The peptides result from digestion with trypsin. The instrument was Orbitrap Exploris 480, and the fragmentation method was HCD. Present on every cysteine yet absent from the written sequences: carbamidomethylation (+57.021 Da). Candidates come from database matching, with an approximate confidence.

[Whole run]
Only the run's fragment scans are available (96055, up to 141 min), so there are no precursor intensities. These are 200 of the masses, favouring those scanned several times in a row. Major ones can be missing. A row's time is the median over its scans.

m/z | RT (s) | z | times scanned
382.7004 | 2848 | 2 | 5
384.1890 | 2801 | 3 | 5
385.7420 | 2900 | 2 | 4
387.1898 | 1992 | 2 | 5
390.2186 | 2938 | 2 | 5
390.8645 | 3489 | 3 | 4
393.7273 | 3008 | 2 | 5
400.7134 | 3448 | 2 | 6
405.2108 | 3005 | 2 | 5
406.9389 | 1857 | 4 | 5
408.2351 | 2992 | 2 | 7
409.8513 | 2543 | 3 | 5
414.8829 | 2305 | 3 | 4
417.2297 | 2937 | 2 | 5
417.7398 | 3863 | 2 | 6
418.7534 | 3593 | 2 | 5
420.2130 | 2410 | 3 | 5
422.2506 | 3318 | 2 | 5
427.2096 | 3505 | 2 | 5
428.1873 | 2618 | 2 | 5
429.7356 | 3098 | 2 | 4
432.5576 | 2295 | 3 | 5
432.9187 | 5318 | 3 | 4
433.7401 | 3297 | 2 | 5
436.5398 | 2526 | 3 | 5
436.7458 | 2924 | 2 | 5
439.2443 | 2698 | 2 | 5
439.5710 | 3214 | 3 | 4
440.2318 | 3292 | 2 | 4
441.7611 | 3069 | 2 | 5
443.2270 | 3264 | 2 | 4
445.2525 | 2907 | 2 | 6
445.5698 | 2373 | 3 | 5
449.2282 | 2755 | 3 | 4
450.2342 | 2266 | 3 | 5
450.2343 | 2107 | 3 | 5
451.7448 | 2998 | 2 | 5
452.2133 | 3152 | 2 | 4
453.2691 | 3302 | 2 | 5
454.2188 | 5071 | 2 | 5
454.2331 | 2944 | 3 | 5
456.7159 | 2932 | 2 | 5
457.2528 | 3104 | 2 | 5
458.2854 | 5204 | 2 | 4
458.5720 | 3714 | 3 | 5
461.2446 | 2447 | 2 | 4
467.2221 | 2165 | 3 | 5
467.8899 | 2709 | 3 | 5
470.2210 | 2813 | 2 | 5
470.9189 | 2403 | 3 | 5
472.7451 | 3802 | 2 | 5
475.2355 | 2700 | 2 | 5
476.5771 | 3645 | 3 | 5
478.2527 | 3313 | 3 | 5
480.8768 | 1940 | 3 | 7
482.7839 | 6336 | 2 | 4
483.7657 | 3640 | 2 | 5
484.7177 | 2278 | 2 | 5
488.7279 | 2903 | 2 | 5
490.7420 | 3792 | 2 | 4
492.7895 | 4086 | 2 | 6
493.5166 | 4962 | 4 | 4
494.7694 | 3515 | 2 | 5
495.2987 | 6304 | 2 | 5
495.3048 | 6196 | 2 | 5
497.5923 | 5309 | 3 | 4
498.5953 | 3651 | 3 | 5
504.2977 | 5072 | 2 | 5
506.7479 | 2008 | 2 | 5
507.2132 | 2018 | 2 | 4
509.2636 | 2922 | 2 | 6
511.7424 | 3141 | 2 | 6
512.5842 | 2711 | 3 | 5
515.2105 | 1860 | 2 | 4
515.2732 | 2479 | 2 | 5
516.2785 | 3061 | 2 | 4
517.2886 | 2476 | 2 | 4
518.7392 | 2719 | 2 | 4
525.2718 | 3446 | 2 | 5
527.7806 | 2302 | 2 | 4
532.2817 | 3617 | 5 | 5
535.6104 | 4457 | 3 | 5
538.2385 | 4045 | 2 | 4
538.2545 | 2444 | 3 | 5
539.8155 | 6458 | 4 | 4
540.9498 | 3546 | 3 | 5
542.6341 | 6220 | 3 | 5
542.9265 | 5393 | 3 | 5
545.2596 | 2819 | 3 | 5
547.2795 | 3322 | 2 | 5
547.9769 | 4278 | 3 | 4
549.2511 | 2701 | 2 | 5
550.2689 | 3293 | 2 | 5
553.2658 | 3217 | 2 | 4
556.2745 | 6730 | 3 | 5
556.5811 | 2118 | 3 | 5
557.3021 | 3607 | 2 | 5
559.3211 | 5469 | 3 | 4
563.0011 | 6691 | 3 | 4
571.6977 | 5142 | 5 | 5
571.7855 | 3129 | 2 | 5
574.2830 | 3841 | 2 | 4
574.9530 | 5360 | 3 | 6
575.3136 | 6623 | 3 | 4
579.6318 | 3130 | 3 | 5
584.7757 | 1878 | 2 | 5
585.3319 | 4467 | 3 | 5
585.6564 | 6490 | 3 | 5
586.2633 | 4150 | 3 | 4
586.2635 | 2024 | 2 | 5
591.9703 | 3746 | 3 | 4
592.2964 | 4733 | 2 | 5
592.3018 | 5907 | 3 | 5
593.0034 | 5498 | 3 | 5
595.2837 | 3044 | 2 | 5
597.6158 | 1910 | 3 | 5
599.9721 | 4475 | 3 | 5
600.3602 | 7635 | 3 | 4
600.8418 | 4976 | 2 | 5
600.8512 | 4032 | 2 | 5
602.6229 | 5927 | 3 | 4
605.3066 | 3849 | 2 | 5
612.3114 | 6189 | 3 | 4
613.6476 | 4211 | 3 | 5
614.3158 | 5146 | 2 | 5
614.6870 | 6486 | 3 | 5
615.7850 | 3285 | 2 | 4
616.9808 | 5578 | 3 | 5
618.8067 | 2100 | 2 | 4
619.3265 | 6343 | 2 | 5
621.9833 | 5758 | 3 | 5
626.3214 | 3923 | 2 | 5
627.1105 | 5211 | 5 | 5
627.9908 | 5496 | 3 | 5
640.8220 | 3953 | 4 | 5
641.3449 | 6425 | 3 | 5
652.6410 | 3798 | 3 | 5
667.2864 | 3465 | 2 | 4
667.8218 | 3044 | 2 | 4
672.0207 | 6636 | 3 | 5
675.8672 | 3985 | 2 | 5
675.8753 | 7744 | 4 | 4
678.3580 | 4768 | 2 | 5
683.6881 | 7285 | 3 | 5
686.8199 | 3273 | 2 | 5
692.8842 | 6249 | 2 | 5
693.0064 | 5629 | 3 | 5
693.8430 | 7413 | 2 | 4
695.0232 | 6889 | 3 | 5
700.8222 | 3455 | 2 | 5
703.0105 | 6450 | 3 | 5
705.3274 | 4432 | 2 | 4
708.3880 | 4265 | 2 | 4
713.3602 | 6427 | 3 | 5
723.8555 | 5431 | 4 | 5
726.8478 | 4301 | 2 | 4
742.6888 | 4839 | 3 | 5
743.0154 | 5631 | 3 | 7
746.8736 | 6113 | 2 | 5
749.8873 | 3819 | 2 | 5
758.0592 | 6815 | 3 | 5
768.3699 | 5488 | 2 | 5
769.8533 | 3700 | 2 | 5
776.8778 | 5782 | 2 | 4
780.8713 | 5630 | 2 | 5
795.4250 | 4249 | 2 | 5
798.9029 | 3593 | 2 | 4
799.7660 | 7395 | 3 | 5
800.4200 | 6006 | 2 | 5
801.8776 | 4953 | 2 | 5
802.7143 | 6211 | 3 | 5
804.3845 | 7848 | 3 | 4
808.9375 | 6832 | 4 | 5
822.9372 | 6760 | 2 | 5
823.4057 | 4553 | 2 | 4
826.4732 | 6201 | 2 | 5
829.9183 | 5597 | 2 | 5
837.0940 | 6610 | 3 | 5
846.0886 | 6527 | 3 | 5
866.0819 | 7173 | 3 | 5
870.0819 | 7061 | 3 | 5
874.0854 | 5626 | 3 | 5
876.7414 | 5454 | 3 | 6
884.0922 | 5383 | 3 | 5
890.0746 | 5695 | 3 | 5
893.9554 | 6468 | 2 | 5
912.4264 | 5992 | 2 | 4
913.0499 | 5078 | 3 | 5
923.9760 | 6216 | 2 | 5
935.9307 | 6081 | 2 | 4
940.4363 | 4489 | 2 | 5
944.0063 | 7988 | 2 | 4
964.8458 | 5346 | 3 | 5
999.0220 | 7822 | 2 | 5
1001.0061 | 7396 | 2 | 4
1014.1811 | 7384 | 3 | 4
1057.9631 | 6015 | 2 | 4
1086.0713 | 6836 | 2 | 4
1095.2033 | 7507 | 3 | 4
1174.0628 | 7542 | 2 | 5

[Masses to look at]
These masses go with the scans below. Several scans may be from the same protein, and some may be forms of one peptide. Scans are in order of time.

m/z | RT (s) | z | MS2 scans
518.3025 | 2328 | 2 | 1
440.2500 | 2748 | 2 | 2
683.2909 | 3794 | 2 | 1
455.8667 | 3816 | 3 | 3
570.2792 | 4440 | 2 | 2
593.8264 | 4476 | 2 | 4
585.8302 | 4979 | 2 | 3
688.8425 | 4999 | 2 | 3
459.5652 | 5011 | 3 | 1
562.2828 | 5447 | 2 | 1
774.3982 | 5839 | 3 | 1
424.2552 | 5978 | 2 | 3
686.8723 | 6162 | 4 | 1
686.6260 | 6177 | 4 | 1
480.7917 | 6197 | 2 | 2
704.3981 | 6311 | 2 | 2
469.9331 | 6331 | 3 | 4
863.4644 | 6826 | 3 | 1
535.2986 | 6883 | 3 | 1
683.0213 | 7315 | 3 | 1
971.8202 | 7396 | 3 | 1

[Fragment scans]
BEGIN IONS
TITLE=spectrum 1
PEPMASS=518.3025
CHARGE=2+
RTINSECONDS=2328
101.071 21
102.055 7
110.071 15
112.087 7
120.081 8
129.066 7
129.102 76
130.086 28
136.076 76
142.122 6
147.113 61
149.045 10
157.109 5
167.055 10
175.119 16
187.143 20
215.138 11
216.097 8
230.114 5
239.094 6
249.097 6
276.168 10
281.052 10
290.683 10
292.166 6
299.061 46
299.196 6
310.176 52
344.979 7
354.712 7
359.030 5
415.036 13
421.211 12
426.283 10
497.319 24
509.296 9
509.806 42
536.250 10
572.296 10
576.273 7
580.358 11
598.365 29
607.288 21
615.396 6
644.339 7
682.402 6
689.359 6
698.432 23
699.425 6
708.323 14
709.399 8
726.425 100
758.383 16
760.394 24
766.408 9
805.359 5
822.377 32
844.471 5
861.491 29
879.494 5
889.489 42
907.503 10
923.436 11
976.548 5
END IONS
Annotated peaks:
* 147.113 = y1 +K
* 310.176 = y2 +Y
* 766.408 = y7
* 879.494 = y8 +I
* 426.283 = b4
* 497.319 = b5 +A
* 598.365 = b6 +T
* 726.425 = b7 +Q
* 889.489 = b8 +Y
* 129.102 = y1-H2O
* 130.086 = y1-NH3
* 292.166 = y2-H2O
* 421.211 = y3-NH3
* 580.358 = b6-H2O
* 290.683 = b6-H2O 2+
* 354.712 = b7-H2O 2+
* 698.432 = a7
* 861.491 = a8
* 509.296 = p-H2O 2+
* 230.114 = internal TQ
* 101.071 = Q immonium
* 112.087 = R-NH3 immonium
* 136.076 = Y immonium
Interpretation: RIGVATQYK
Assignment confidence: near certain, 99%
Close rivals: none found
From: Glucose-1-phosphate adenylyltransferase (glgC, Q1MBS8, Rhizobium johnstonii)

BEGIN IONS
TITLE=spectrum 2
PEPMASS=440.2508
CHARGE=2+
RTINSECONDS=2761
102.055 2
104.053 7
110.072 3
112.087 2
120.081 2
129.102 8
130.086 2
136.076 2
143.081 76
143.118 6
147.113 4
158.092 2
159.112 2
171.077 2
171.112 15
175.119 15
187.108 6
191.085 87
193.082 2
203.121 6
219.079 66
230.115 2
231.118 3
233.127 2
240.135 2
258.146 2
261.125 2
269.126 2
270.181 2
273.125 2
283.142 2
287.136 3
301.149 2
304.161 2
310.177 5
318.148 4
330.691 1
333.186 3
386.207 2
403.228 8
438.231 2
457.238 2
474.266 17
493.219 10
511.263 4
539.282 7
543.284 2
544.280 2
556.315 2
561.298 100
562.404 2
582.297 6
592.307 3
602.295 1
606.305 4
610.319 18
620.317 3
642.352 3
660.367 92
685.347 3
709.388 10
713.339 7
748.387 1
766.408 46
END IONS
Relative to scan 1, the neutral mass is about 156.10 Da lighter. Recurring here: that scan's y1, y2 and y7. Moved by the same mass: that scan's b4 to 270.181 (b3 here).
Annotated peaks:
* 147.113 = y1 +K
* 310.177 = y2 +Y
* 438.231 = y3 +Q
* 539.282 = y4 +T
* 610.319 = y5 +A
* 709.388 = y6 +V
* 766.408 = y7 +G
* 171.112 = b2 +IG
* 270.181 = b3 +V
* 129.102 = y1-H2O
* 130.086 = y1-NH3
* 592.307 = y5-H2O
* 143.118 = a2
* 136.076 = Y immonium
Interpretation: IGVATQYK
Assignment confidence: near certain, 99%
Close rivals: none found
From: Glucose-1-phosphate adenylyltransferase (glgC, Q1MBS8, Rhizobium johnstonii)
Probably mixed in: SMVSAVER (2+, m/z 439.72): y1 175.119, b2 219.079, y2 304.161, b3 318.148, y3 403.228, y4 474.266, y5 561.298, y6 660.367

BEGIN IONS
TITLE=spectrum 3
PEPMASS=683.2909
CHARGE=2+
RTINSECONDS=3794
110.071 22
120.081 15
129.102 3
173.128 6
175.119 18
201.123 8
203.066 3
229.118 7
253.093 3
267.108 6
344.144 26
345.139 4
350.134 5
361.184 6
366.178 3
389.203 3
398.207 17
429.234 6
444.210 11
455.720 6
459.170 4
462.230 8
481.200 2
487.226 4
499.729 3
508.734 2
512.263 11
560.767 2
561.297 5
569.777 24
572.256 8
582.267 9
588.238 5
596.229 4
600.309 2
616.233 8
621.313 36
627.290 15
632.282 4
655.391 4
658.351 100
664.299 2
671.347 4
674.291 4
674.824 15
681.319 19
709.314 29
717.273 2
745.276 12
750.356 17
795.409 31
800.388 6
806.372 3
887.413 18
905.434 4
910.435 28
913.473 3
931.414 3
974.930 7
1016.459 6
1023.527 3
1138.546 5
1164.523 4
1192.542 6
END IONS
Annotated peaks:
* 175.119 = y1 +R
* 621.313 = y4 +PYW
* 750.356 = y5 +E
* 887.413 = y6 +H
* 444.210 = y6 2+
* 1016.459 = y7 +E
* 508.734 = y7 2+
* 582.267 = y8 2+ +F
* 203.066 = b2 +SD
* 350.134 = b3 +F
* 616.233 = b5 +EH
* 745.276 = b6 +E
* 499.729 = y7-H2O 2+
* 588.238 = a5
* 674.291 = p-H2O 2+
* 110.071 = H immonium
* 120.081 = F immonium
Interpretation: SDFEHEPYWR
Assignment confidence: very likely, 90%
Close rivals: none found
From: Glucose-1-phosphate adenylyltransferase (glgC, Q1MBS8, Rhizobium johnstonii)

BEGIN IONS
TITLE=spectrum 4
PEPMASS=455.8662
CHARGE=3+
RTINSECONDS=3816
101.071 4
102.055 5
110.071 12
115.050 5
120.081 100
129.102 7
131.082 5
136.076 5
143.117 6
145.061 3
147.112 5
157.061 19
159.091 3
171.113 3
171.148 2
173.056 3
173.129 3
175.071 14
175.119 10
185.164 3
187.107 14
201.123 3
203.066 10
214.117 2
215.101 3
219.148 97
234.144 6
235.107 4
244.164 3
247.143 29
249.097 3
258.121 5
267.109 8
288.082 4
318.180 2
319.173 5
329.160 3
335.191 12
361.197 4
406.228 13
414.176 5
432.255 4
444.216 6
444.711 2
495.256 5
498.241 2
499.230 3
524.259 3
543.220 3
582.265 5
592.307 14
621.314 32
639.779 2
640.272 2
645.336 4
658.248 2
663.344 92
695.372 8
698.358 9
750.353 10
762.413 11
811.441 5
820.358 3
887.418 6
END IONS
Same neutral mass as scan 3, in a different charge state and at about the same time. The peaks in common include scan 3's b2, y1, y4, y5, y6 and y8 2+.
Annotated peaks:
* 175.119 = y1 +R
* 361.197 = y2 +W
* 524.259 = y3 +Y
* 621.314 = y4 +P
* 750.353 = y5 +E
* 887.418 = y6 +H
* 582.265 = y8 2+ +FE
* 639.779 = y9 2+ +D
* 203.066 = b2 +SD
* 175.071 = a2
* 414.176 = internal FEH
* 543.220 = internal FEHE
* 102.055 = E immonium
* 110.071 = H immonium
* 120.081 = F immonium
* 136.076 = Y immonium
* 159.091 = W immonium
Interpretation: SDFEHEPYWR
Assignment confidence: near certain, 99%
Close rivals: none found
From: Glucose-1-phosphate adenylyltransferase (glgC, Q1MBS8, Rhizobium johnstonii)
Probably mixed in: FVAWATSK (2+, m/z 455.25): y1 147.112, y2 234.144, b2 247.143, b3 318.180, y3 335.191, y4 406.228, y5 592.307, y6 663.344, y7 762.413

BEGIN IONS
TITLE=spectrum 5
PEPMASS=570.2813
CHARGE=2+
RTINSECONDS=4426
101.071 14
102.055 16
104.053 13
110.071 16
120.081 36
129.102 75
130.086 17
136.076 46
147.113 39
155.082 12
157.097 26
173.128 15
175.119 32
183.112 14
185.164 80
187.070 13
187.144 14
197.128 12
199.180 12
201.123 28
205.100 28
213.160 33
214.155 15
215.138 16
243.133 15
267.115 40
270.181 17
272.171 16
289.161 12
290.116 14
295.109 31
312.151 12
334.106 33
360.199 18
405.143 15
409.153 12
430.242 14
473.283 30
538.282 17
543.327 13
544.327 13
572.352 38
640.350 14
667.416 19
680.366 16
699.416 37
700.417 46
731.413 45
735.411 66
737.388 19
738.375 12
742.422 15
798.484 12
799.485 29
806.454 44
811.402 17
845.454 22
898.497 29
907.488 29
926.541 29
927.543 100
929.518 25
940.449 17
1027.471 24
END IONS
Annotated peaks:
* 175.119 = y1 +R
* 289.161 = y3 +GG
* 360.199 = y4 +A
* 473.283 = y5 +L
* 572.352 = y6 +V
* 735.411 = y7 +Y
* 806.454 = y8 +A
* 187.070 = b2 +DA
* 334.106 = b3 +M[Oxidation]
* 405.143 = b4 +A
* 538.282 = p-CH4SO 2+
* 290.116 = internal AM[Oxidation]A
* 104.053 = M immonium
* 136.076 = Y immonium
Interpretation: DAM[Oxidation]AYVLAGGR
Assignment confidence: near certain, 99%
Close rivals: none found
From: Glucose-1-phosphate adenylyltransferase (glgC, Q1MBS8, Rhizobium johnstonii)
Probably mixed in: IVGAVGVIGPTR (2+, m/z 569.85): b2 213.160, b3 270.181, y4 430.242, y5 543.327, y7 699.416, y8 798.484, y10 926.541

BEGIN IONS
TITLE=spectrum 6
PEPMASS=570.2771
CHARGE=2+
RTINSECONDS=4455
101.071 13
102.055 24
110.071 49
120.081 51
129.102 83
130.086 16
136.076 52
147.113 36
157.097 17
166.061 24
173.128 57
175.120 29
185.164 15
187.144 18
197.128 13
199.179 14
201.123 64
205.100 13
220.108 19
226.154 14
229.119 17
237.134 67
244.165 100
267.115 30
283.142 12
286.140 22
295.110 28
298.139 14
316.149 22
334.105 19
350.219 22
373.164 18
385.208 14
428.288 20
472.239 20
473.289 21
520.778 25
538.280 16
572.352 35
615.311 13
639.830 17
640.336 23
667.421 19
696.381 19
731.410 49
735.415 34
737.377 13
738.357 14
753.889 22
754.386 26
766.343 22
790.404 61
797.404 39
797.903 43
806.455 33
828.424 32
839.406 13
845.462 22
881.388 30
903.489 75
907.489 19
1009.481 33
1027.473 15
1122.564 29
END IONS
Same precursor as scan 5 and at about the same time. The peaks in common include scan 5's b3, y1, y5, y6, y7 and y8.
Annotated peaks:
* 175.120 = y1 +R
* 473.289 = y5
* 572.352 = y6 +V
* 735.415 = y7 +Y
* 806.455 = y8 +A
* 334.105 = b3 +DAM[Oxidation]
* 538.280 = p-CH4SO 2+
* 136.076 = Y immonium
Interpretation: DAM[Oxidation]AYVLAGGR
Assignment confidence: very likely, 90%
Close rivals: none found
From: Glucose-1-phosphate adenylyltransferase (glgC, Q1MBS8, Rhizobium johnstonii)
Probably mixed in: LSDLGVIKDTYEEPK (3+, m/z 569.63): y1 147.113, b2 201.123, y2 244.165, b3 316.149, y7 881.388, y8 1009.481, y9 1122.564

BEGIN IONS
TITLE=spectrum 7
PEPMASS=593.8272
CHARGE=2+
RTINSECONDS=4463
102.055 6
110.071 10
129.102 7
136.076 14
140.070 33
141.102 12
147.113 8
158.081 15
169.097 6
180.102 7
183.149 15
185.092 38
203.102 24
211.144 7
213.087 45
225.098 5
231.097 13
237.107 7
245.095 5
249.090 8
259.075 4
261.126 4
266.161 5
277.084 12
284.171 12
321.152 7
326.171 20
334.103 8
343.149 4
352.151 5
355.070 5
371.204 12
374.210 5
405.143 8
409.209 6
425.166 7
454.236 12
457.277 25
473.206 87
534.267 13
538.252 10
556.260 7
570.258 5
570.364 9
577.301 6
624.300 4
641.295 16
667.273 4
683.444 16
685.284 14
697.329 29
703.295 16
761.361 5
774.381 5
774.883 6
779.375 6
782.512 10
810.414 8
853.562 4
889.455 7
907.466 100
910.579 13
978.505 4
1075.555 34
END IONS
Annotated peaks:
* 147.113 = y1 +K
* 457.277 = y4 +PNV
* 570.364 = y5 +L
* 683.444 = y6 +I
* 782.512 = y7 +V
* 910.579 = y9 +GA
* 277.084 = b2 +M[Oxidation]E
* 334.103 = b3 +G
* 405.143 = b4 +A
* 129.102 = y1-H2O
* 213.087 = b2-CH4SO
* 259.075 = b2-H2O
* 249.090 = a2
* 102.055 = E immonium
Interpretation: M[Oxidation]EGAVILPNVK
Assignment confidence: very likely, 90%
Close rivals: none found
From: Glucose-1-phosphate adenylyltransferase (glgC, Q1MBS8, Rhizobium johnstonii)
Probably mixed in: ETPDLM[Oxidation]PAPIYYSHK (3+, m/z 593.29): b2 231.097, y2 284.171, y3 371.204, y4 534.267, b5 556.260, y5 697.329, b6 703.295, y6 810.414, y7 907.466, y8 978.505, y9 1075.555

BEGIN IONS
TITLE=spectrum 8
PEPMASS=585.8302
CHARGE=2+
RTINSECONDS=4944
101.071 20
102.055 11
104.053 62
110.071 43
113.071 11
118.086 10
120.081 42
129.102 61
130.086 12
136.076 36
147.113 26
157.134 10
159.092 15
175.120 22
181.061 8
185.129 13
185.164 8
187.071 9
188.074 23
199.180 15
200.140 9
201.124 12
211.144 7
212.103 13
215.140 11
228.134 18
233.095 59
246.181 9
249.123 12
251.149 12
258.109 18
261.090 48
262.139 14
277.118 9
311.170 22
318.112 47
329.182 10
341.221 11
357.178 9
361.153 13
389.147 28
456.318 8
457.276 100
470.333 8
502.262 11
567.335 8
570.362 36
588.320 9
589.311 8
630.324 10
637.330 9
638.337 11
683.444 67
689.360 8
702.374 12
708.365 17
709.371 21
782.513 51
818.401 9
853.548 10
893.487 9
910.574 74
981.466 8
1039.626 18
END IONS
Compared with scan 7, the neutral mass is about 15.99 Da lighter. The peaks in common include scan 7's y1, y4, y5, y6, y7 and y9. Shifted by that mass: that scan's b2 to 261.090, b3 to 318.112, b4 to 389.147.
Annotated peaks:
* 147.113 = y1 +K
* 246.181 = y2 +V
* 457.276 = y4 +PN
* 570.362 = y5 +L
* 683.444 = y6 +I
* 782.513 = y7 +V
* 853.548 = y8 +A
* 910.574 = y9 +G
* 261.090 = b2 +ME
* 318.112 = b3 +G
* 389.147 = b4 +A
* 129.102 = y1-H2O
* 130.086 = y1-NH3
* 233.095 = a2
* 361.153 = a4
* 187.071 = internal EG
* 211.144 = internal LP
* 212.103 = internal PN
* 228.134 = internal GAV
* 258.109 = internal EGA
* 311.170 = internal PNV
* 341.221 = internal GAVI
* 357.178 = internal EGAV
* 102.055 = E immonium
* 104.053 = M immonium
Interpretation: MEGAVILPNVK
Assignment confidence: near certain, 99%
Close rivals: none found
From: Glucose-1-phosphate adenylyltransferase (glgC, Q1MBS8, Rhizobium johnstonii)

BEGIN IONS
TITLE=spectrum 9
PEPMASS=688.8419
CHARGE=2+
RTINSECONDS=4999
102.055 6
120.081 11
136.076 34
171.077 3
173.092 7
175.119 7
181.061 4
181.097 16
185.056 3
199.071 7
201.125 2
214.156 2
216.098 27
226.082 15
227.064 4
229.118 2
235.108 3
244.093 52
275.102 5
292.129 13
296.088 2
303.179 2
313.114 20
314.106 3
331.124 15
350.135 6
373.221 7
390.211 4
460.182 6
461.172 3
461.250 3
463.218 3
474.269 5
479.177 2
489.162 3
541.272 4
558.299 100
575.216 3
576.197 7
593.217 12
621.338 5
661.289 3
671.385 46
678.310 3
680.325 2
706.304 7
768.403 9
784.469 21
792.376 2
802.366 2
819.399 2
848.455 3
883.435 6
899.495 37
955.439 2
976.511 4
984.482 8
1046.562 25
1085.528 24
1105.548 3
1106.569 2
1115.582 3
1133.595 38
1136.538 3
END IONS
Annotated peaks:
* 175.119 = y1 +R
* 303.179 = y2 +Q
* 390.211 = y3 +S
* 461.250 = y4 +A
* 558.299 = y5 +P
* 671.385 = y6 +L
* 784.469 = y7 +I
* 899.495 = y8 +D
* 1046.562 = y9 +F
* 1133.595 = y10 +S
* 244.093 = b2 +NE
* 331.124 = b3 +S
* 593.217 = b5 +FD
* 706.304 = b6 +I
* 541.272 = y5-NH3
* 1115.582 = y10-H2O
* 226.082 = b2-H2O
* 227.064 = b2-NH3
* 313.114 = b3-H2O
* 460.182 = b4-H2O
* 461.172 = b4-NH3
* 575.216 = b5-H2O
* 576.197 = b5-NH3
* 802.366 = b7-NH3
* 216.098 = a2
* 678.310 = a6
* 680.325 = p-NH3 2+
* 201.125 = internal DI-CO
* 229.118 = internal DI
* 235.108 = internal SF
* 350.135 = internal SFD
* 463.218 = internal SFDI
* 479.177 = internal ESFD
* 102.055 = E immonium
* 120.081 = F immonium
Interpretation: NESFDILPASQR
Assignment confidence: near certain, 99%
Close rivals: none found
From: Glucose-1-phosphate adenylyltransferase (glgC, Q1MBS8, Rhizobium johnstonii)
Probably mixed in: YQTTDFFTPTR (2+, m/z 688.83): b2 292.129, y3 373.221, y4 474.269, y5 621.338, y6 768.403, y7 883.435, y8 984.482, y9 1085.528

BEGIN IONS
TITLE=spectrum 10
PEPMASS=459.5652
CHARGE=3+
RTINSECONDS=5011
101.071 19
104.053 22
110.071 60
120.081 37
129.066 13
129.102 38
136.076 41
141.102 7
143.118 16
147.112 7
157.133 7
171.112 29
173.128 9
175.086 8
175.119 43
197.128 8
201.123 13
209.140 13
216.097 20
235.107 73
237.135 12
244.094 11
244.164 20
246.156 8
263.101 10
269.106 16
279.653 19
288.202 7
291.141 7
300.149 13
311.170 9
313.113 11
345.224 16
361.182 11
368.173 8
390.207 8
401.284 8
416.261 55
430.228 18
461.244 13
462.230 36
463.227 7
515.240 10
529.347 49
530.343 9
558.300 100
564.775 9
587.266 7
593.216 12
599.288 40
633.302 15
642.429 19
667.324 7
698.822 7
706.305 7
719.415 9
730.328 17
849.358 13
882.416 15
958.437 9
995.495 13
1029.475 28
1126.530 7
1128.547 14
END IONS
The same neutral mass as scan 9, in a different charge state and at about the same time. Recurring here: scan 9's b2, b5, b6, y1, y3, y4 and y5.
Annotated peaks:
* 175.119 = y1 +R
* 390.207 = y3 +SQ
* 461.244 = y4 +A
* 558.300 = y5 +P
* 279.653 = y5 2+
* 244.094 = b2 +NE
* 593.216 = b5 +SFD
* 706.305 = b6 +I
* 313.113 = b3-H2O
* 216.097 = a2
* 101.071 = Q immonium
* 120.081 = F immonium
Interpretation: NESFDILPASQR
Assignment confidence: near certain, 99%
Close rivals: none found
From: Glucose-1-phosphate adenylyltransferase (glgC, Q1MBS8, Rhizobium johnstonii)
Probably mixed in: LGASLMHVADIMHTGER (4+, m/z 460.23): b2 171.112, y3 361.182, y4 462.230, y5 599.288, y6 730.328, y8 958.437, b10 995.495, y9 1029.475, y10 1128.547

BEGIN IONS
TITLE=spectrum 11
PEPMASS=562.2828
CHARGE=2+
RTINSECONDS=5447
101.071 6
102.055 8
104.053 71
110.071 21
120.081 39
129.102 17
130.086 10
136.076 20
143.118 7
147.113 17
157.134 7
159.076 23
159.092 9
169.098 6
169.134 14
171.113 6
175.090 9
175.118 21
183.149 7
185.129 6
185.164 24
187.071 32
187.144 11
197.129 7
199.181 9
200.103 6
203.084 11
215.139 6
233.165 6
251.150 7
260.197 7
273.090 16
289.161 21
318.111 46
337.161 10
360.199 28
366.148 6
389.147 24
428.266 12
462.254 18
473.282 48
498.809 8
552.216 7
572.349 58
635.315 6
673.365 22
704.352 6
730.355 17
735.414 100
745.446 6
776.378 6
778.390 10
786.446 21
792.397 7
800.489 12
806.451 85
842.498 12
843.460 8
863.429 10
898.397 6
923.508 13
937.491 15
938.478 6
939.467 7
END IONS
Compared with scan 6, the neutral mass is about 15.99 Da lighter. Shared peaks include that scan's y1, y5, y6, y7 and y8. Moved by the same mass: scan 6's b3 to 318.111.
Annotated peaks:
* 175.118 = y1 +R
* 289.161 = y3 +GG
* 360.199 = y4 +A
* 473.282 = y5 +L
* 572.349 = y6 +V
* 735.414 = y7 +Y
* 806.451 = y8 +A
* 937.491 = y9 +M
* 187.071 = b2 +DA
* 318.111 = b3 +M
* 389.147 = b4 +A
* 552.216 = b5 +Y
* 159.076 = a2
* 157.134 = internal LA-CO
* 175.090 = internal AM-CO
* 185.129 = internal LA
* 203.084 = internal AM
* 366.148 = internal MAY
* 104.053 = M immonium
* 136.076 = Y immonium
Interpretation: DAMAYVLAGGR
Assignment confidence: near certain, 99%
Close rivals: none found
From: Glucose-1-phosphate adenylyltransferase (glgC, Q1MBS8, Rhizobium johnstonii)
Probably mixed in: TIRPM[Oxidation]DLPAVIESVK (3+, m/z 562.31): y1 147.113, b2 215.139, y4 462.254, b6 730.355, y7 745.446, y8 842.498

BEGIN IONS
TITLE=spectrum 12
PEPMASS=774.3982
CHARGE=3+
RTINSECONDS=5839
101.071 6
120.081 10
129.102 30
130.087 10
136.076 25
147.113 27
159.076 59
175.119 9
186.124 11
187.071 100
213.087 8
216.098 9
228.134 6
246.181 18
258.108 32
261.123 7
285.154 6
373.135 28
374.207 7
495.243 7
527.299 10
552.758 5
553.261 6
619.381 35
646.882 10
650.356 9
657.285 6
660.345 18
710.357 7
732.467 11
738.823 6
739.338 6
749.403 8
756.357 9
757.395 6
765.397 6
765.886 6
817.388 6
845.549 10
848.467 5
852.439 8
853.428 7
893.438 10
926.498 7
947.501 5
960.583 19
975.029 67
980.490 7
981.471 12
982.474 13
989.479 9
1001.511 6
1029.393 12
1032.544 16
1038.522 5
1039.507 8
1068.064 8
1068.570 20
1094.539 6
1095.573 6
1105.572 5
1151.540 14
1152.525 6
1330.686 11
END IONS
Annotated peaks:
* 147.113 = y1 +K
* 246.181 = y2 +V
* 619.381 = y5 +PYI
* 732.467 = y6 +I
* 845.549 = y7 +I
* 960.583 = y8 +D
* 646.882 = y11 2+ +FGK
* 926.498 = y16 2+
* 975.029 = y17 2+ +P
* 1032.544 = y18 2+ +D
* 1068.064 = y19 2+ +A
* 187.071 = b2 +DA
* 258.108 = b3 +A
* 373.135 = b4 +D
* 738.823 = b14 2+
* 129.102 = y1-H2O
* 130.087 = y1-NH3
* 159.076 = a2
* 186.124 = internal GK
* 213.087 = internal DP
* 261.123 = internal PY
* 374.207 = internal IPY
* 120.081 = F immonium
* 136.076 = Y immonium
* 1068.570 = y19 2+ 13C
Interpretation: DAADPNSSRDFGKDIIPYIVK
Assignment confidence: near certain, 99%
Close rivals: none found
From: Glucose-1-phosphate adenylyltransferase (glgC, Q1MBS8, Rhizobium johnstonii)

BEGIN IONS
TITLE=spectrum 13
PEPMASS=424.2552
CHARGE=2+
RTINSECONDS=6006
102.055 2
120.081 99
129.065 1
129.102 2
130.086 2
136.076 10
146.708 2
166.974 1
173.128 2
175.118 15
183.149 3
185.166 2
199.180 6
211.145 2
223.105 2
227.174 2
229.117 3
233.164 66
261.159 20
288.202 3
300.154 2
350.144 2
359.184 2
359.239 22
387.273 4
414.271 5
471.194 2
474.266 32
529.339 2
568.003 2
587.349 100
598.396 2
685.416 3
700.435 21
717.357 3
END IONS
Annotated peaks:
* 175.118 = y1 +R
* 288.202 = y2 +L
* 359.239 = y3 +A
* 474.266 = y4 +D
* 587.349 = y5 +L
* 700.435 = y6 +L
* 261.159 = b2 +FL
* 233.164 = a2
* 199.180 = internal LL-CO
* 227.174 = internal LL
* 229.117 = internal LD
* 300.154 = internal LDA
* 120.081 = F immonium
Interpretation: FLLDALR
Assignment confidence: near certain, 98%
Close rivals: none found
From: Glucose-1-phosphate adenylyltransferase (glgC, Q1MBS8, Rhizobium johnstonii) (or a close relative)

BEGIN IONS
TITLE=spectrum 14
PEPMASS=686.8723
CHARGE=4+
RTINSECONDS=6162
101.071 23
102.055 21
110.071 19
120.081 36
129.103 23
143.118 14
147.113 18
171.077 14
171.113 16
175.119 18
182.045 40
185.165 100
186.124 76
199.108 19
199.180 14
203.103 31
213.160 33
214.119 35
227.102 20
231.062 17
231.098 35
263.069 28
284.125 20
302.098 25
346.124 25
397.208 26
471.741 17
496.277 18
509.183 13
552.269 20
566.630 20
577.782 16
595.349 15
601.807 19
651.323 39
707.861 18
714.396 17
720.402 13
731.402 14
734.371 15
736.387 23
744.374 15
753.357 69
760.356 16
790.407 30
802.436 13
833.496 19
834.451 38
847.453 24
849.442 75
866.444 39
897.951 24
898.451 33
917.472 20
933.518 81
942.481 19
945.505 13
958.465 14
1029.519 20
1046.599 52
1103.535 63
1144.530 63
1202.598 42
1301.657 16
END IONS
Annotated peaks:
* 175.119 = y1 +R
* 731.402 = y6
* 802.436 = y7 +A
* 917.472 = y8 +D
* 1103.535 = y10 +GE
* 552.269 = y10 2+
* 1202.598 = y11 +V
* 601.807 = y11 2+
* 1301.657 = y12 +V
* 736.387 = y14 2+ +GL
* 849.442 = y16 2+ +PE
* 566.630 = y16 3+
* 214.119 = b2 +NV
* 834.451 = b8
* 933.518 = b9 +V
* 1046.599 = b10 +I
* 186.124 = a2
* 284.125 = internal PEG
* 302.098 = internal GED
* 397.208 = internal IPEG
* 496.277 = internal PEGLV
* 595.349 = internal PEGLVV
* 102.055 = E immonium
* 110.071 = H immonium
Interpretation: NVVIDHGVVIPEGLVVGEDAELDAKR selected as M+1
Assignment confidence: very likely, 90%
Close rivals: none found
From: Glucose-1-phosphate adenylyltransferase (glgC, Q1MBS8, Rhizobium johnstonii)

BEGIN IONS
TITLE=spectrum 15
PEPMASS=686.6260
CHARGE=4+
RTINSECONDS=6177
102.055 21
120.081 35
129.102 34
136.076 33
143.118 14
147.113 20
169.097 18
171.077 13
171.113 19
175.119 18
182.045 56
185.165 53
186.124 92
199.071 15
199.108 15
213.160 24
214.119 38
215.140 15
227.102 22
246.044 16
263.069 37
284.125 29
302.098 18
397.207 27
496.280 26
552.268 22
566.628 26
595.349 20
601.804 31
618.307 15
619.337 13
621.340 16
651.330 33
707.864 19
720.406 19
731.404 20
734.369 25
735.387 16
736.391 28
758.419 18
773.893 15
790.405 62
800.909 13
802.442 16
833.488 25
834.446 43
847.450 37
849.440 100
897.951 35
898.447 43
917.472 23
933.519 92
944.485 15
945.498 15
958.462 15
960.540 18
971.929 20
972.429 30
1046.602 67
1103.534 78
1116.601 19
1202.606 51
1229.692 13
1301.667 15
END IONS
Annotated peaks:
* 175.119 = y1 +R
* 731.404 = y6
* 802.442 = y7 +A
* 917.472 = y8 +D
* 1103.534 = y10 +GE
* 552.268 = y10 2+
* 1202.606 = y11 +V
* 601.804 = y11 2+
* 1301.667 = y12 +V
* 736.391 = y14 2+ +GL
* 800.909 = y15 2+ +E
* 849.440 = y16 2+ +P
* 566.628 = y16 3+
* 214.119 = b2 +NV
* 735.387 = b7
* 834.446 = b8 +V
* 933.519 = b9 +V
* 1046.602 = b10 +I
* 186.124 = a2
* 143.118 = internal GL-CO
* 171.113 = internal GL
* 185.165 = internal VI-CO
* 199.108 = internal PE-CO
* 213.160 = internal VI
* 227.102 = internal PE
* 284.125 = internal PEG
* 302.098 = internal GED
* 397.207 = internal IPEG
* 496.280 = internal PEGLV
* 595.349 = internal PEGLVV
* 102.055 = E immonium
Interpretation: NVVIDHGVVIPEGLVVGEDAELDAKR
Assignment confidence: very likely, 90%
Close rivals: none found
From: Glucose-1-phosphate adenylyltransferase (glgC, Q1MBS8, Rhizobium johnstonii)
Probably mixed in: DM[Oxidation]GGTPDLM[Oxidation]FIIDTNKEK (3+, m/z 686.32): y1 147.113, b2 263.069, y5 619.337, y6 734.369, y7 847.450, y8 960.540

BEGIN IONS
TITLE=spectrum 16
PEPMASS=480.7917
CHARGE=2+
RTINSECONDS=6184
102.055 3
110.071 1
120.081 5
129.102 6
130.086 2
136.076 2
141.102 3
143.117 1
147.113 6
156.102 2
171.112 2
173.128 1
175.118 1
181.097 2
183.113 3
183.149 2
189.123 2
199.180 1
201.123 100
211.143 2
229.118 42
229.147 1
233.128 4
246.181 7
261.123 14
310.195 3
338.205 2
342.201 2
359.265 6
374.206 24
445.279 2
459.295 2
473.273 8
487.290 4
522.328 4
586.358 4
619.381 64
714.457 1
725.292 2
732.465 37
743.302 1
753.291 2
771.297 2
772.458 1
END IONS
Compared with scan 12, this peptide measures about 1360.60 Da lighter. Recurring here: that scan's y1, y2, y5 and y6.
Annotated peaks:
* 147.113 = y1 +K
* 246.181 = y2 +V
* 359.265 = y3 +I
* 522.328 = y4 +Y
* 619.381 = y5 +P
* 310.195 = y5 2+
* 732.465 = y6 +I
* 229.118 = b2 +DI
* 342.201 = b3 +I
* 129.102 = y1-H2O
* 130.086 = y1-NH3
* 201.123 = a2
* 183.149 = internal IP-CO
* 211.143 = internal IP
* 233.128 = internal PY-CO
* 261.123 = internal PY
* 374.206 = internal IPY
* 473.273 = internal PYIV
* 487.290 = internal IIPY
* 136.076 = Y immonium
Interpretation: DIIPYIVK
Assignment confidence: near certain, 99%
Close rivals: none found
From: Glucose-1-phosphate adenylyltransferase (glgC, Q1MBS8, Rhizobium johnstonii)

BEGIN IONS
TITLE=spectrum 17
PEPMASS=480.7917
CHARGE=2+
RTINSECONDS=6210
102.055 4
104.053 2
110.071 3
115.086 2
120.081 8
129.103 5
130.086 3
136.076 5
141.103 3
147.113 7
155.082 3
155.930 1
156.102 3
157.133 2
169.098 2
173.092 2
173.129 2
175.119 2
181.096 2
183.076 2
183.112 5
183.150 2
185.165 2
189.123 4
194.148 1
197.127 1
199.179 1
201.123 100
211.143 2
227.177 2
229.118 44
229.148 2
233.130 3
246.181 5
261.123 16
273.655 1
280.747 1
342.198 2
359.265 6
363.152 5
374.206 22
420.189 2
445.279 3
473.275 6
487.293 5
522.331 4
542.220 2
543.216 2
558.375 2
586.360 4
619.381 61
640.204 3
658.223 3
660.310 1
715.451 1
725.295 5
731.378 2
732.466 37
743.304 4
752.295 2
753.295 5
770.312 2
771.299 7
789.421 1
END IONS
Same precursor as scan 16 and at about the same time. Shared peaks include scan 16's b2, b3, y1, y2, y3, y4, y5 and y6.
Annotated peaks:
* 147.113 = y1 +K
* 246.181 = y2 +V
* 359.265 = y3 +I
* 522.331 = y4 +Y
* 619.381 = y5 +P
* 732.466 = y6 +I
* 229.118 = b2 +DI
* 342.198 = b3 +I
* 129.103 = y1-H2O
* 130.086 = y1-NH3
* 201.123 = a2
* 183.150 = internal IP-CO
* 199.179 = internal II-CO
* 211.143 = internal IP
* 227.177 = internal II
* 233.130 = internal PY-CO
* 261.123 = internal PY
* 374.206 = internal IPY
* 473.275 = internal PYIV
* 487.293 = internal IIPY
* 136.076 = Y immonium
Interpretation: DIIPYIVK
Assignment confidence: near certain, 99%
Close rivals: none found
From: Glucose-1-phosphate adenylyltransferase (glgC, Q1MBS8, Rhizobium johnstonii)

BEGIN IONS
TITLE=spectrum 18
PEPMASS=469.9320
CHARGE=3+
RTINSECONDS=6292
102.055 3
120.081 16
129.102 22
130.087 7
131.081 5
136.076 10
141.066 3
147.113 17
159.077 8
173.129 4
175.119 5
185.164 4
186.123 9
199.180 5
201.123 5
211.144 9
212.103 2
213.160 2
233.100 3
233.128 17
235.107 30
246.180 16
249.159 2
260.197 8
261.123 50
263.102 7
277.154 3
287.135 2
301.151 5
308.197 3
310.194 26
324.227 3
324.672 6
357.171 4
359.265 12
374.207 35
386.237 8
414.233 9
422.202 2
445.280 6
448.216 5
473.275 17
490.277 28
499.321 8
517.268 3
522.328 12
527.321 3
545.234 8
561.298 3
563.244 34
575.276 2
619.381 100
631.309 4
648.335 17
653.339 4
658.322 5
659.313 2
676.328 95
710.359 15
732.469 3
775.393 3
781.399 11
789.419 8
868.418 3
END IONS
Against scan 16, this peptide measures about 447.21 Da heavier. Shared peaks include that scan's y1, y2, y3, y4, y5, y5 2+ and y6. Shifted by that mass: scan 16's b2 to 676.328 (b6 here), b3 to 789.419 (b7 here).
Annotated peaks:
* 147.113 = y1 +K
* 246.180 = y2 +V
* 359.265 = y3 +I
* 522.328 = y4 +Y
* 619.381 = y5 +P
* 310.194 = y5 2+
* 732.469 = y6 +I
* 263.102 = b2 +DF
* 448.216 = b4 +GK
* 563.244 = b5 +D
* 676.328 = b6 +I
* 789.419 = b7 +I
* 129.102 = y1-H2O
* 130.087 = y1-NH3
* 545.234 = b5-H2O
* 658.322 = b6-H2O
* 235.107 = a2
* 648.335 = a6
* 185.164 = internal IV-CO
* 186.123 = internal GK
* 211.144 = internal IP
* 213.160 = internal IV
* 233.128 = internal PY-CO
* 249.159 = internal YI-CO
* 261.123 = internal PY
* 277.154 = internal YI
* 301.151 = internal GKD
* 324.227 = internal IIP
* 374.207 = internal IPY
* 414.233 = internal GKDI
* 473.275 = internal PYIV
* 120.081 = F immonium
* 136.076 = Y immonium
Interpretation: DFGKDIIPYIVK
Assignment confidence: near certain, 99%
Close rivals: none found
From: Glucose-1-phosphate adenylyltransferase (glgC, Q1MBS8, Rhizobium johnstonii)

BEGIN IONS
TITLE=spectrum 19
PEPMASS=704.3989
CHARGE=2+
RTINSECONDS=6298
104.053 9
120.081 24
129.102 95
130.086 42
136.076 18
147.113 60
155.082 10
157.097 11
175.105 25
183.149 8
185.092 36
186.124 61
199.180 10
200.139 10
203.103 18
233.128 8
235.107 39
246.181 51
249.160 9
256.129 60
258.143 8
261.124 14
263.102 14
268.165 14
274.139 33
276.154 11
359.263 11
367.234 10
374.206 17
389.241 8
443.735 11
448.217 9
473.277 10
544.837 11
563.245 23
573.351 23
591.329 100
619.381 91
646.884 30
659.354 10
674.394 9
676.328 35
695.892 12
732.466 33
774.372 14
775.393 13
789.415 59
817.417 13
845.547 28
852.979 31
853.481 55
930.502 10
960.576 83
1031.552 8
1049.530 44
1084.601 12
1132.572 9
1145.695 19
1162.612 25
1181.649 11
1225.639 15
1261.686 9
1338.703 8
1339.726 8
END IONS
The same neutral mass as scan 18, at another charge and at about the same time. The peaks in common include scan 18's b5, b6, b7, y1, y2, y3, y5 and y6.
Annotated peaks:
* 147.113 = y1 +K
* 246.181 = y2 +V
* 359.263 = y3 +I
* 619.381 = y5 +PY
* 732.466 = y6 +I
* 845.547 = y7 +I
* 960.576 = y8 +D
* 544.837 = y9 2+ +K
* 1145.695 = y10 +G
* 573.351 = y10 2+
* 646.884 = y11 2+ +F
* 263.102 = b2 +DF
* 448.217 = b4 +GK
* 563.245 = b5 +D
* 676.328 = b6 +I
* 789.415 = b7 +I
* 443.735 = b8 2+ +P
* 1049.530 = b9 +Y
* 1162.612 = b10 +I
* 1261.686 = b11 +V
* 129.102 = y1-H2O
* 130.086 = y1-NH3
* 235.107 = a2
* 695.892 = p-NH3 2+
* 186.124 = internal GK
* 233.128 = internal PY-CO
* 261.124 = internal PY
* 374.206 = internal IPY
* 473.277 = internal PYIV
* 120.081 = F immonium
* 136.076 = Y immonium
Interpretation: DFGKDIIPYIVK
Assignment confidence: near certain, 99%
Close rivals: none found
From: Glucose-1-phosphate adenylyltransferase (glgC, Q1MBS8, Rhizobium johnstonii)

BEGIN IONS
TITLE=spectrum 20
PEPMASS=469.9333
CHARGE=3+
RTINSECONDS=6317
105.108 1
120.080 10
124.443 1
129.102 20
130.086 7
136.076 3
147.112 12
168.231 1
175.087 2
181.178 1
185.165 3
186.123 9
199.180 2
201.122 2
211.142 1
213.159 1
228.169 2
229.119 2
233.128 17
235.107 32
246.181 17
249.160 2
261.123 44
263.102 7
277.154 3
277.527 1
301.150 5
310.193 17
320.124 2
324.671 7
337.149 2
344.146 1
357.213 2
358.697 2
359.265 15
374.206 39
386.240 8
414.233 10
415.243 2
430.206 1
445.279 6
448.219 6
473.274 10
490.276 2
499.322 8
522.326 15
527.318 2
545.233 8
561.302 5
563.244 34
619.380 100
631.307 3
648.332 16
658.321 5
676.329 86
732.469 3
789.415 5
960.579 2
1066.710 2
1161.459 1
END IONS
Same precursor as scan 18 and at about the same time. The peaks in common include scan 18's b7, y1, y2, y3, y4, y5, y5 2+ and y6.
Annotated peaks:
* 147.112 = y1 +K
* 246.181 = y2 +V
* 359.265 = y3 +I
* 522.326 = y4 +Y
* 619.380 = y5 +P
* 310.193 = y5 2+
* 732.469 = y6 +I
* 960.579 = y8 +DI
* 263.102 = b2 +DF
* 320.124 = b3 +G
* 448.219 = b4 +K
* 563.244 = b5 +D
* 676.329 = b6 +I
* 789.415 = b7 +I
* 129.102 = y1-H2O
* 130.086 = y1-NH3
* 228.169 = y2-H2O
* 430.206 = b4-H2O
* 545.233 = b5-H2O
* 658.321 = b6-H2O
* 235.107 = a2
* 648.332 = a6
* 185.165 = internal IV-CO
* 186.123 = internal GK
* 201.122 = internal DI-CO
* 211.142 = internal IP
* 213.159 = internal IV
* 229.119 = internal DI
* 233.128 = internal PY-CO
* 249.160 = internal YI-CO
* 261.123 = internal PY
* 277.154 = internal YI
* 301.150 = internal GKD
* 357.213 = internal KDI
* 374.206 = internal IPY
* 414.233 = internal GKDI
* 473.274 = internal PYIV
* 120.080 = F immonium
* 136.076 = Y immonium
Interpretation: DFGKDIIPYIVK
Assignment confidence: near certain, 99%
Close rivals: none found
From: Glucose-1-phosphate adenylyltransferase (glgC, Q1MBS8, Rhizobium johnstonii)

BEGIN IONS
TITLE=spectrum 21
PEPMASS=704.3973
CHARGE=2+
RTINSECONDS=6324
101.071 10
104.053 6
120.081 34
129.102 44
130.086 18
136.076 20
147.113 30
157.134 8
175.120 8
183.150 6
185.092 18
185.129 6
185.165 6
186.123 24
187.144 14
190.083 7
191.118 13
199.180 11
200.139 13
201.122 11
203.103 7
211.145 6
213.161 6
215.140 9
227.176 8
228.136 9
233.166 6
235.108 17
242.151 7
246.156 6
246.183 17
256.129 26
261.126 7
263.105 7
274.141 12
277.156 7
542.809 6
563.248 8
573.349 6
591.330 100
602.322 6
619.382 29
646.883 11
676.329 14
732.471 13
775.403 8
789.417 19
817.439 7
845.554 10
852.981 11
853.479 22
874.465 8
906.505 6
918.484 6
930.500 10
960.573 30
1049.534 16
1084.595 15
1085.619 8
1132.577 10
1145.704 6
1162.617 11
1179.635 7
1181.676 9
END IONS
Same neutral mass as scan 20, at another charge and at about the same time. Recurring here: that scan's b5, b6, b7, y1, y2, y5, y6 and y8.
Annotated peaks:
* 147.113 = y1 +K
* 246.183 = y2 +V
* 619.382 = y5 +PYI
* 732.471 = y6 +I
* 845.554 = y7 +I
* 960.573 = y8 +D
* 1145.704 = y10 +GK
* 573.349 = y10 2+
* 646.883 = y11 2+ +F
* 263.105 = b2 +DF
* 563.248 = b5 +GKD
* 676.329 = b6 +I
* 789.417 = b7 +I
* 1049.534 = b9 +PY
* 1162.617 = b10 +I
* 129.102 = y1-H2O
* 130.086 = y1-NH3
* 235.108 = a2
* 120.081 = F immonium
* 136.076 = Y immonium
Interpretation: DFGKDIIPYIVK
Assignment confidence: near certain, 99%
Close rivals: none found
From: Glucose-1-phosphate adenylyltransferase (glgC, Q1MBS8, Rhizobium johnstonii)

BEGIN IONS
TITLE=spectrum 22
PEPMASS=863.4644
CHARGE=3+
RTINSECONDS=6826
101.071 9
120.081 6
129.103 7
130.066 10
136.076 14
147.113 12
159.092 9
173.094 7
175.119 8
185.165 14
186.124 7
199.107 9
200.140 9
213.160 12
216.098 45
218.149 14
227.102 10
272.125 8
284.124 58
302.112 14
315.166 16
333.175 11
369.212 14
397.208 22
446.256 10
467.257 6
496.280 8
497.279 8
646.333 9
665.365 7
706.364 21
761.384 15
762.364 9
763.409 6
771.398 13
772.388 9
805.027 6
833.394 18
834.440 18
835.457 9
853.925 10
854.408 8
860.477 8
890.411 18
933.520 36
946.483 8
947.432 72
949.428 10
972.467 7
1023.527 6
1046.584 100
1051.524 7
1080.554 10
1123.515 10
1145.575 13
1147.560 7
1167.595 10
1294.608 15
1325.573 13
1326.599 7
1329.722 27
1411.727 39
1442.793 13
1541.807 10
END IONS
Annotated peaks:
* 147.113 = y1 +K
* 218.149 = y2 +A
* 333.175 = y3 +D
* 446.256 = y4 +L
* 646.333 = y6 +AE
* 890.411 = y8 +ED
* 947.432 = y9 +G
* 1145.575 = y11 +VV
* 771.398 = y15 2+
* 834.440 = b8
* 933.520 = b9 +V
* 467.257 = b9 2+
* 1046.584 = b10 +I
* 1329.722 = b13 +PEG
* 665.365 = b13 2+
* 1442.793 = b14 +L
* 129.103 = y1-H2O
* 200.140 = y2-H2O
* 315.166 = y3-H2O
* 186.124 = a2
* 185.165 = internal VI-CO
* 199.107 = internal PE-CO
* 213.160 = internal VI
* 227.102 = internal PE
* 284.124 = internal PEG
* 397.208 = internal IPEG
Interpretation: NVVIDHGVVIPEGLVVGEDAELDAK selected as M+1
Assignment confidence: near certain, 99%
Close rivals: none found
From: Glucose-1-phosphate adenylyltransferase (glgC, Q1MBS8, Rhizobium johnstonii)

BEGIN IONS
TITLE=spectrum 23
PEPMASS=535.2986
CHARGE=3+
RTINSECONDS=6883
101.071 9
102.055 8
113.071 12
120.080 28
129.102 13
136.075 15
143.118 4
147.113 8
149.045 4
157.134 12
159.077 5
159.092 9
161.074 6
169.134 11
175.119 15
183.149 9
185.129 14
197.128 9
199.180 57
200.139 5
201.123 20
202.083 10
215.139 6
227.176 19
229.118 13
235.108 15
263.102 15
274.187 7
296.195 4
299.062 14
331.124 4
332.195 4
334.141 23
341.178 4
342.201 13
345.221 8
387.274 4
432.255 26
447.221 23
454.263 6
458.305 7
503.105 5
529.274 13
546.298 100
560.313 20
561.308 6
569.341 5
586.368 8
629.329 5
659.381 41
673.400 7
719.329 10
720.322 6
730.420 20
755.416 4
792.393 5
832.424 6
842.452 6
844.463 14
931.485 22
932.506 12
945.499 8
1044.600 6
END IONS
Annotated peaks:
* 175.119 = y1 +R
* 345.221 = y3 +GI
* 432.255 = y4 +S
* 546.298 = y5 +N
* 659.381 = y6 +L
* 730.420 = y7 +A
* 844.463 = y8 +N
* 931.485 = y9 +S
* 227.176 = b2 +II
* 342.201 = b3 +D
* 560.313 = b5 +FA
* 673.400 = b6 +L
* 945.499 = b9 +SNA
* 529.274 = y5-NH3
* 199.180 = a2
* 157.134 = internal AL-CO
* 185.129 = internal AL
* 201.123 = internal LS
* 202.083 = internal SN
* 229.118 = internal ID
* 235.108 = internal DF-CO
* 263.102 = internal DF
* 332.195 = internal FAL
* 334.141 = internal DFA
* 447.221 = internal IDFA
* 120.080 = F immonium
Interpretation: IIDFALSNALNSGIR
Assignment confidence: near certain, 99%
Close rivals: none found
From: Glucose-1-phosphate adenylyltransferase (glgC, Q1MBS8, Rhizobium johnstonii)

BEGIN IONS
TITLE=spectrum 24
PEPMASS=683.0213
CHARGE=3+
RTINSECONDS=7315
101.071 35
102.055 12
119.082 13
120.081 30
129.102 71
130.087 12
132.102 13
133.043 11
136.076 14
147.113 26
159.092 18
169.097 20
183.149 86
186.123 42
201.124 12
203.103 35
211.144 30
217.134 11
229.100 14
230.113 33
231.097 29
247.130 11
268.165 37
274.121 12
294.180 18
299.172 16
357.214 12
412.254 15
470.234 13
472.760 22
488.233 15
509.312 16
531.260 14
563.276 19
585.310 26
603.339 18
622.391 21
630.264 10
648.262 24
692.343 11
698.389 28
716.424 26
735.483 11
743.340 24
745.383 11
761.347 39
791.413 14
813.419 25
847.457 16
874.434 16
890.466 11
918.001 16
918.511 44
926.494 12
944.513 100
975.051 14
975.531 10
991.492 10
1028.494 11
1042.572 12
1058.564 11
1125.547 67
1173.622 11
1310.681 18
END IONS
Annotated peaks:
* 132.102 = y1 +I
* 247.130 = y2 +D
* 603.339 = y5 +DKL
* 716.424 = y6 +I
* 847.457 = y7 +M
* 944.513 = y8 +P
* 472.760 = y8 2+
* 1173.622 = y10 +TQ
* 231.097 = b2 +TE
* 488.233 = b5 +SGI
* 648.262 = b6 +C
* 761.347 = b7 +L
* 874.434 = b8 +I
* 926.494 = y8-H2O
* 470.234 = b5-H2O
* 630.264 = b6-H2O
* 743.340 = b7-H2O
* 203.103 = a2
* 357.214 = internal IDK
* 585.310 = internal PMIDK
* 698.389 = internal PMIDKL
* 101.071 = Q immonium
* 102.055 = E immonium
* 133.043 = C(cam) immonium
Interpretation: TESGICLITQPMIDKLDI
Assignment confidence: near certain, 99%
Close rivals: none found
From: Glucose-1-phosphate adenylyltransferase (glgC, Q1MBS8, Rhizobium johnstonii)
Probably mixed in: VLMQDFTGVPAVVDLAAM[Oxidation]R (3+, m/z 683.69): y6 692.343, y7 791.413, b9 991.492, y10 1058.564

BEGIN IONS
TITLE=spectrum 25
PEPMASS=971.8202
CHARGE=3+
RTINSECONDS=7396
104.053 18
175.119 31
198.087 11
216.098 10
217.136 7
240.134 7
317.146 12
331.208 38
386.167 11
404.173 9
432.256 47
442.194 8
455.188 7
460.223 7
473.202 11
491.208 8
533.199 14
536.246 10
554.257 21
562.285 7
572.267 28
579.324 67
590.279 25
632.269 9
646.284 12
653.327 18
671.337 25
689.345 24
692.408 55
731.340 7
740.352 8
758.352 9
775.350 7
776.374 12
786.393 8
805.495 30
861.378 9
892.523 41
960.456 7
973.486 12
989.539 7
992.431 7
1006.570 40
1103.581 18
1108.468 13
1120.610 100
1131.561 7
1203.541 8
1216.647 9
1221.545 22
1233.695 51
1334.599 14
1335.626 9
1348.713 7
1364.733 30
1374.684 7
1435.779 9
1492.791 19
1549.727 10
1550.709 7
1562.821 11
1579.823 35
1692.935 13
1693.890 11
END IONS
Annotated peaks:
* 175.119 = y1 +R
* 331.208 = y3 +GV
* 432.256 = y4 +T
* 579.324 = y5 +F
* 692.408 = y6 +L
* 805.495 = y7 +L
* 892.523 = y8 +S
* 1006.570 = y9 +N
* 1120.610 = y10 +N
* 1233.695 = y11 +L
* 1364.733 = y12 +M
* 1435.779 = y13 +A
* 1492.791 = y14 +G
* 1579.823 = y15 +S
* 216.098 = b3 +GSA
* 317.146 = b4 +T
* 404.173 = b5 +S
* 491.208 = b6 +S
* 590.279 = b7 +V
* 689.345 = b8 +V
* 776.374 = b9 +S
* 1221.545 = b13
* 1549.727 = b17
* 989.539 = y9-NH3
* 1103.581 = y10-NH3
* 198.087 = b3-H2O
* 386.167 = b5-H2O
* 473.202 = b6-H2O
* 572.267 = b7-H2O
* 671.337 = b8-H2O
* 562.285 = a7
* 104.053 = M immonium
Interpretation: GSATSSVVSGDCIISGAMLNNSLLFTGVR
Assignment confidence: near certain, 99%
Close rivals: none found
From: Glucose-1-phosphate adenylyltransferase (glgC, Q1MBS8, Rhizobium johnstonii)

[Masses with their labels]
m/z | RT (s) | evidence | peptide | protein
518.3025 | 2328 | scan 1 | RIGVATQYK | glgC
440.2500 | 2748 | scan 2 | IGVATQYK | glgC
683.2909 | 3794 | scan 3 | SDFEHEPYWR | glgC
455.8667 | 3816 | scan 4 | SDFEHEPYWR | glgC
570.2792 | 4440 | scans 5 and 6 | DAM[Oxidation]AYVLAGGR | glgC
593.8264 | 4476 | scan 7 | M[Oxidation]EGAVILPNVK | glgC
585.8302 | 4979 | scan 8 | MEGAVILPNVK | glgC
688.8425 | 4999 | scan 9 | NESFDILPASQR | glgC
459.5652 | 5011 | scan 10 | NESFDILPASQR | glgC
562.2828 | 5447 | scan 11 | DAMAYVLAGGR | glgC
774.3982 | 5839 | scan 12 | DAADPNSSRDFGKDIIPYIVK | glgC
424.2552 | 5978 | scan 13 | FLLDALR | glgC (or a close relative)
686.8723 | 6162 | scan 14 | NVVIDHGVVIPEGLVVGEDAELDAKR selected as M+1 | glgC
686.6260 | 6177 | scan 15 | NVVIDHGVVIPEGLVVGEDAELDAKR | glgC
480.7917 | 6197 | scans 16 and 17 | DIIPYIVK | glgC
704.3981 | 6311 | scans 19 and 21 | DFGKDIIPYIVK | glgC
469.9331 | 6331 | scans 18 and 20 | DFGKDIIPYIVK | glgC
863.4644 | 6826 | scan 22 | NVVIDHGVVIPEGLVVGEDAELDAK selected as M+1 | glgC
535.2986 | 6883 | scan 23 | IIDFALSNALNSGIR | glgC
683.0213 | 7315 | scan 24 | TESGICLITQPMIDKLDI | glgC
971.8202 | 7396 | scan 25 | GSATSSVVSGDCIISGAMLNNSLLFTGVR | glgC

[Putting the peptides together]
- Scans 1, 2, 3, 4, 5, 6, 7, 8, 9, 10, 11, 12, 13, 14, 15, 16, 17, 18, 19, 20, 21, 22, 23, 24 and 25: 15 peptides of Glucose-1-phosphate adenylyltransferase (glgC, Q1MBS8, Rhizobium johnstonii). These scans cover residues 12-22, 46-69, 89-100, 215-221, 223-243, 259-268, 320-348, 355-365, 374-399 and 403-420 of its 420 residues. 1 of the peptides could also come from a close relative.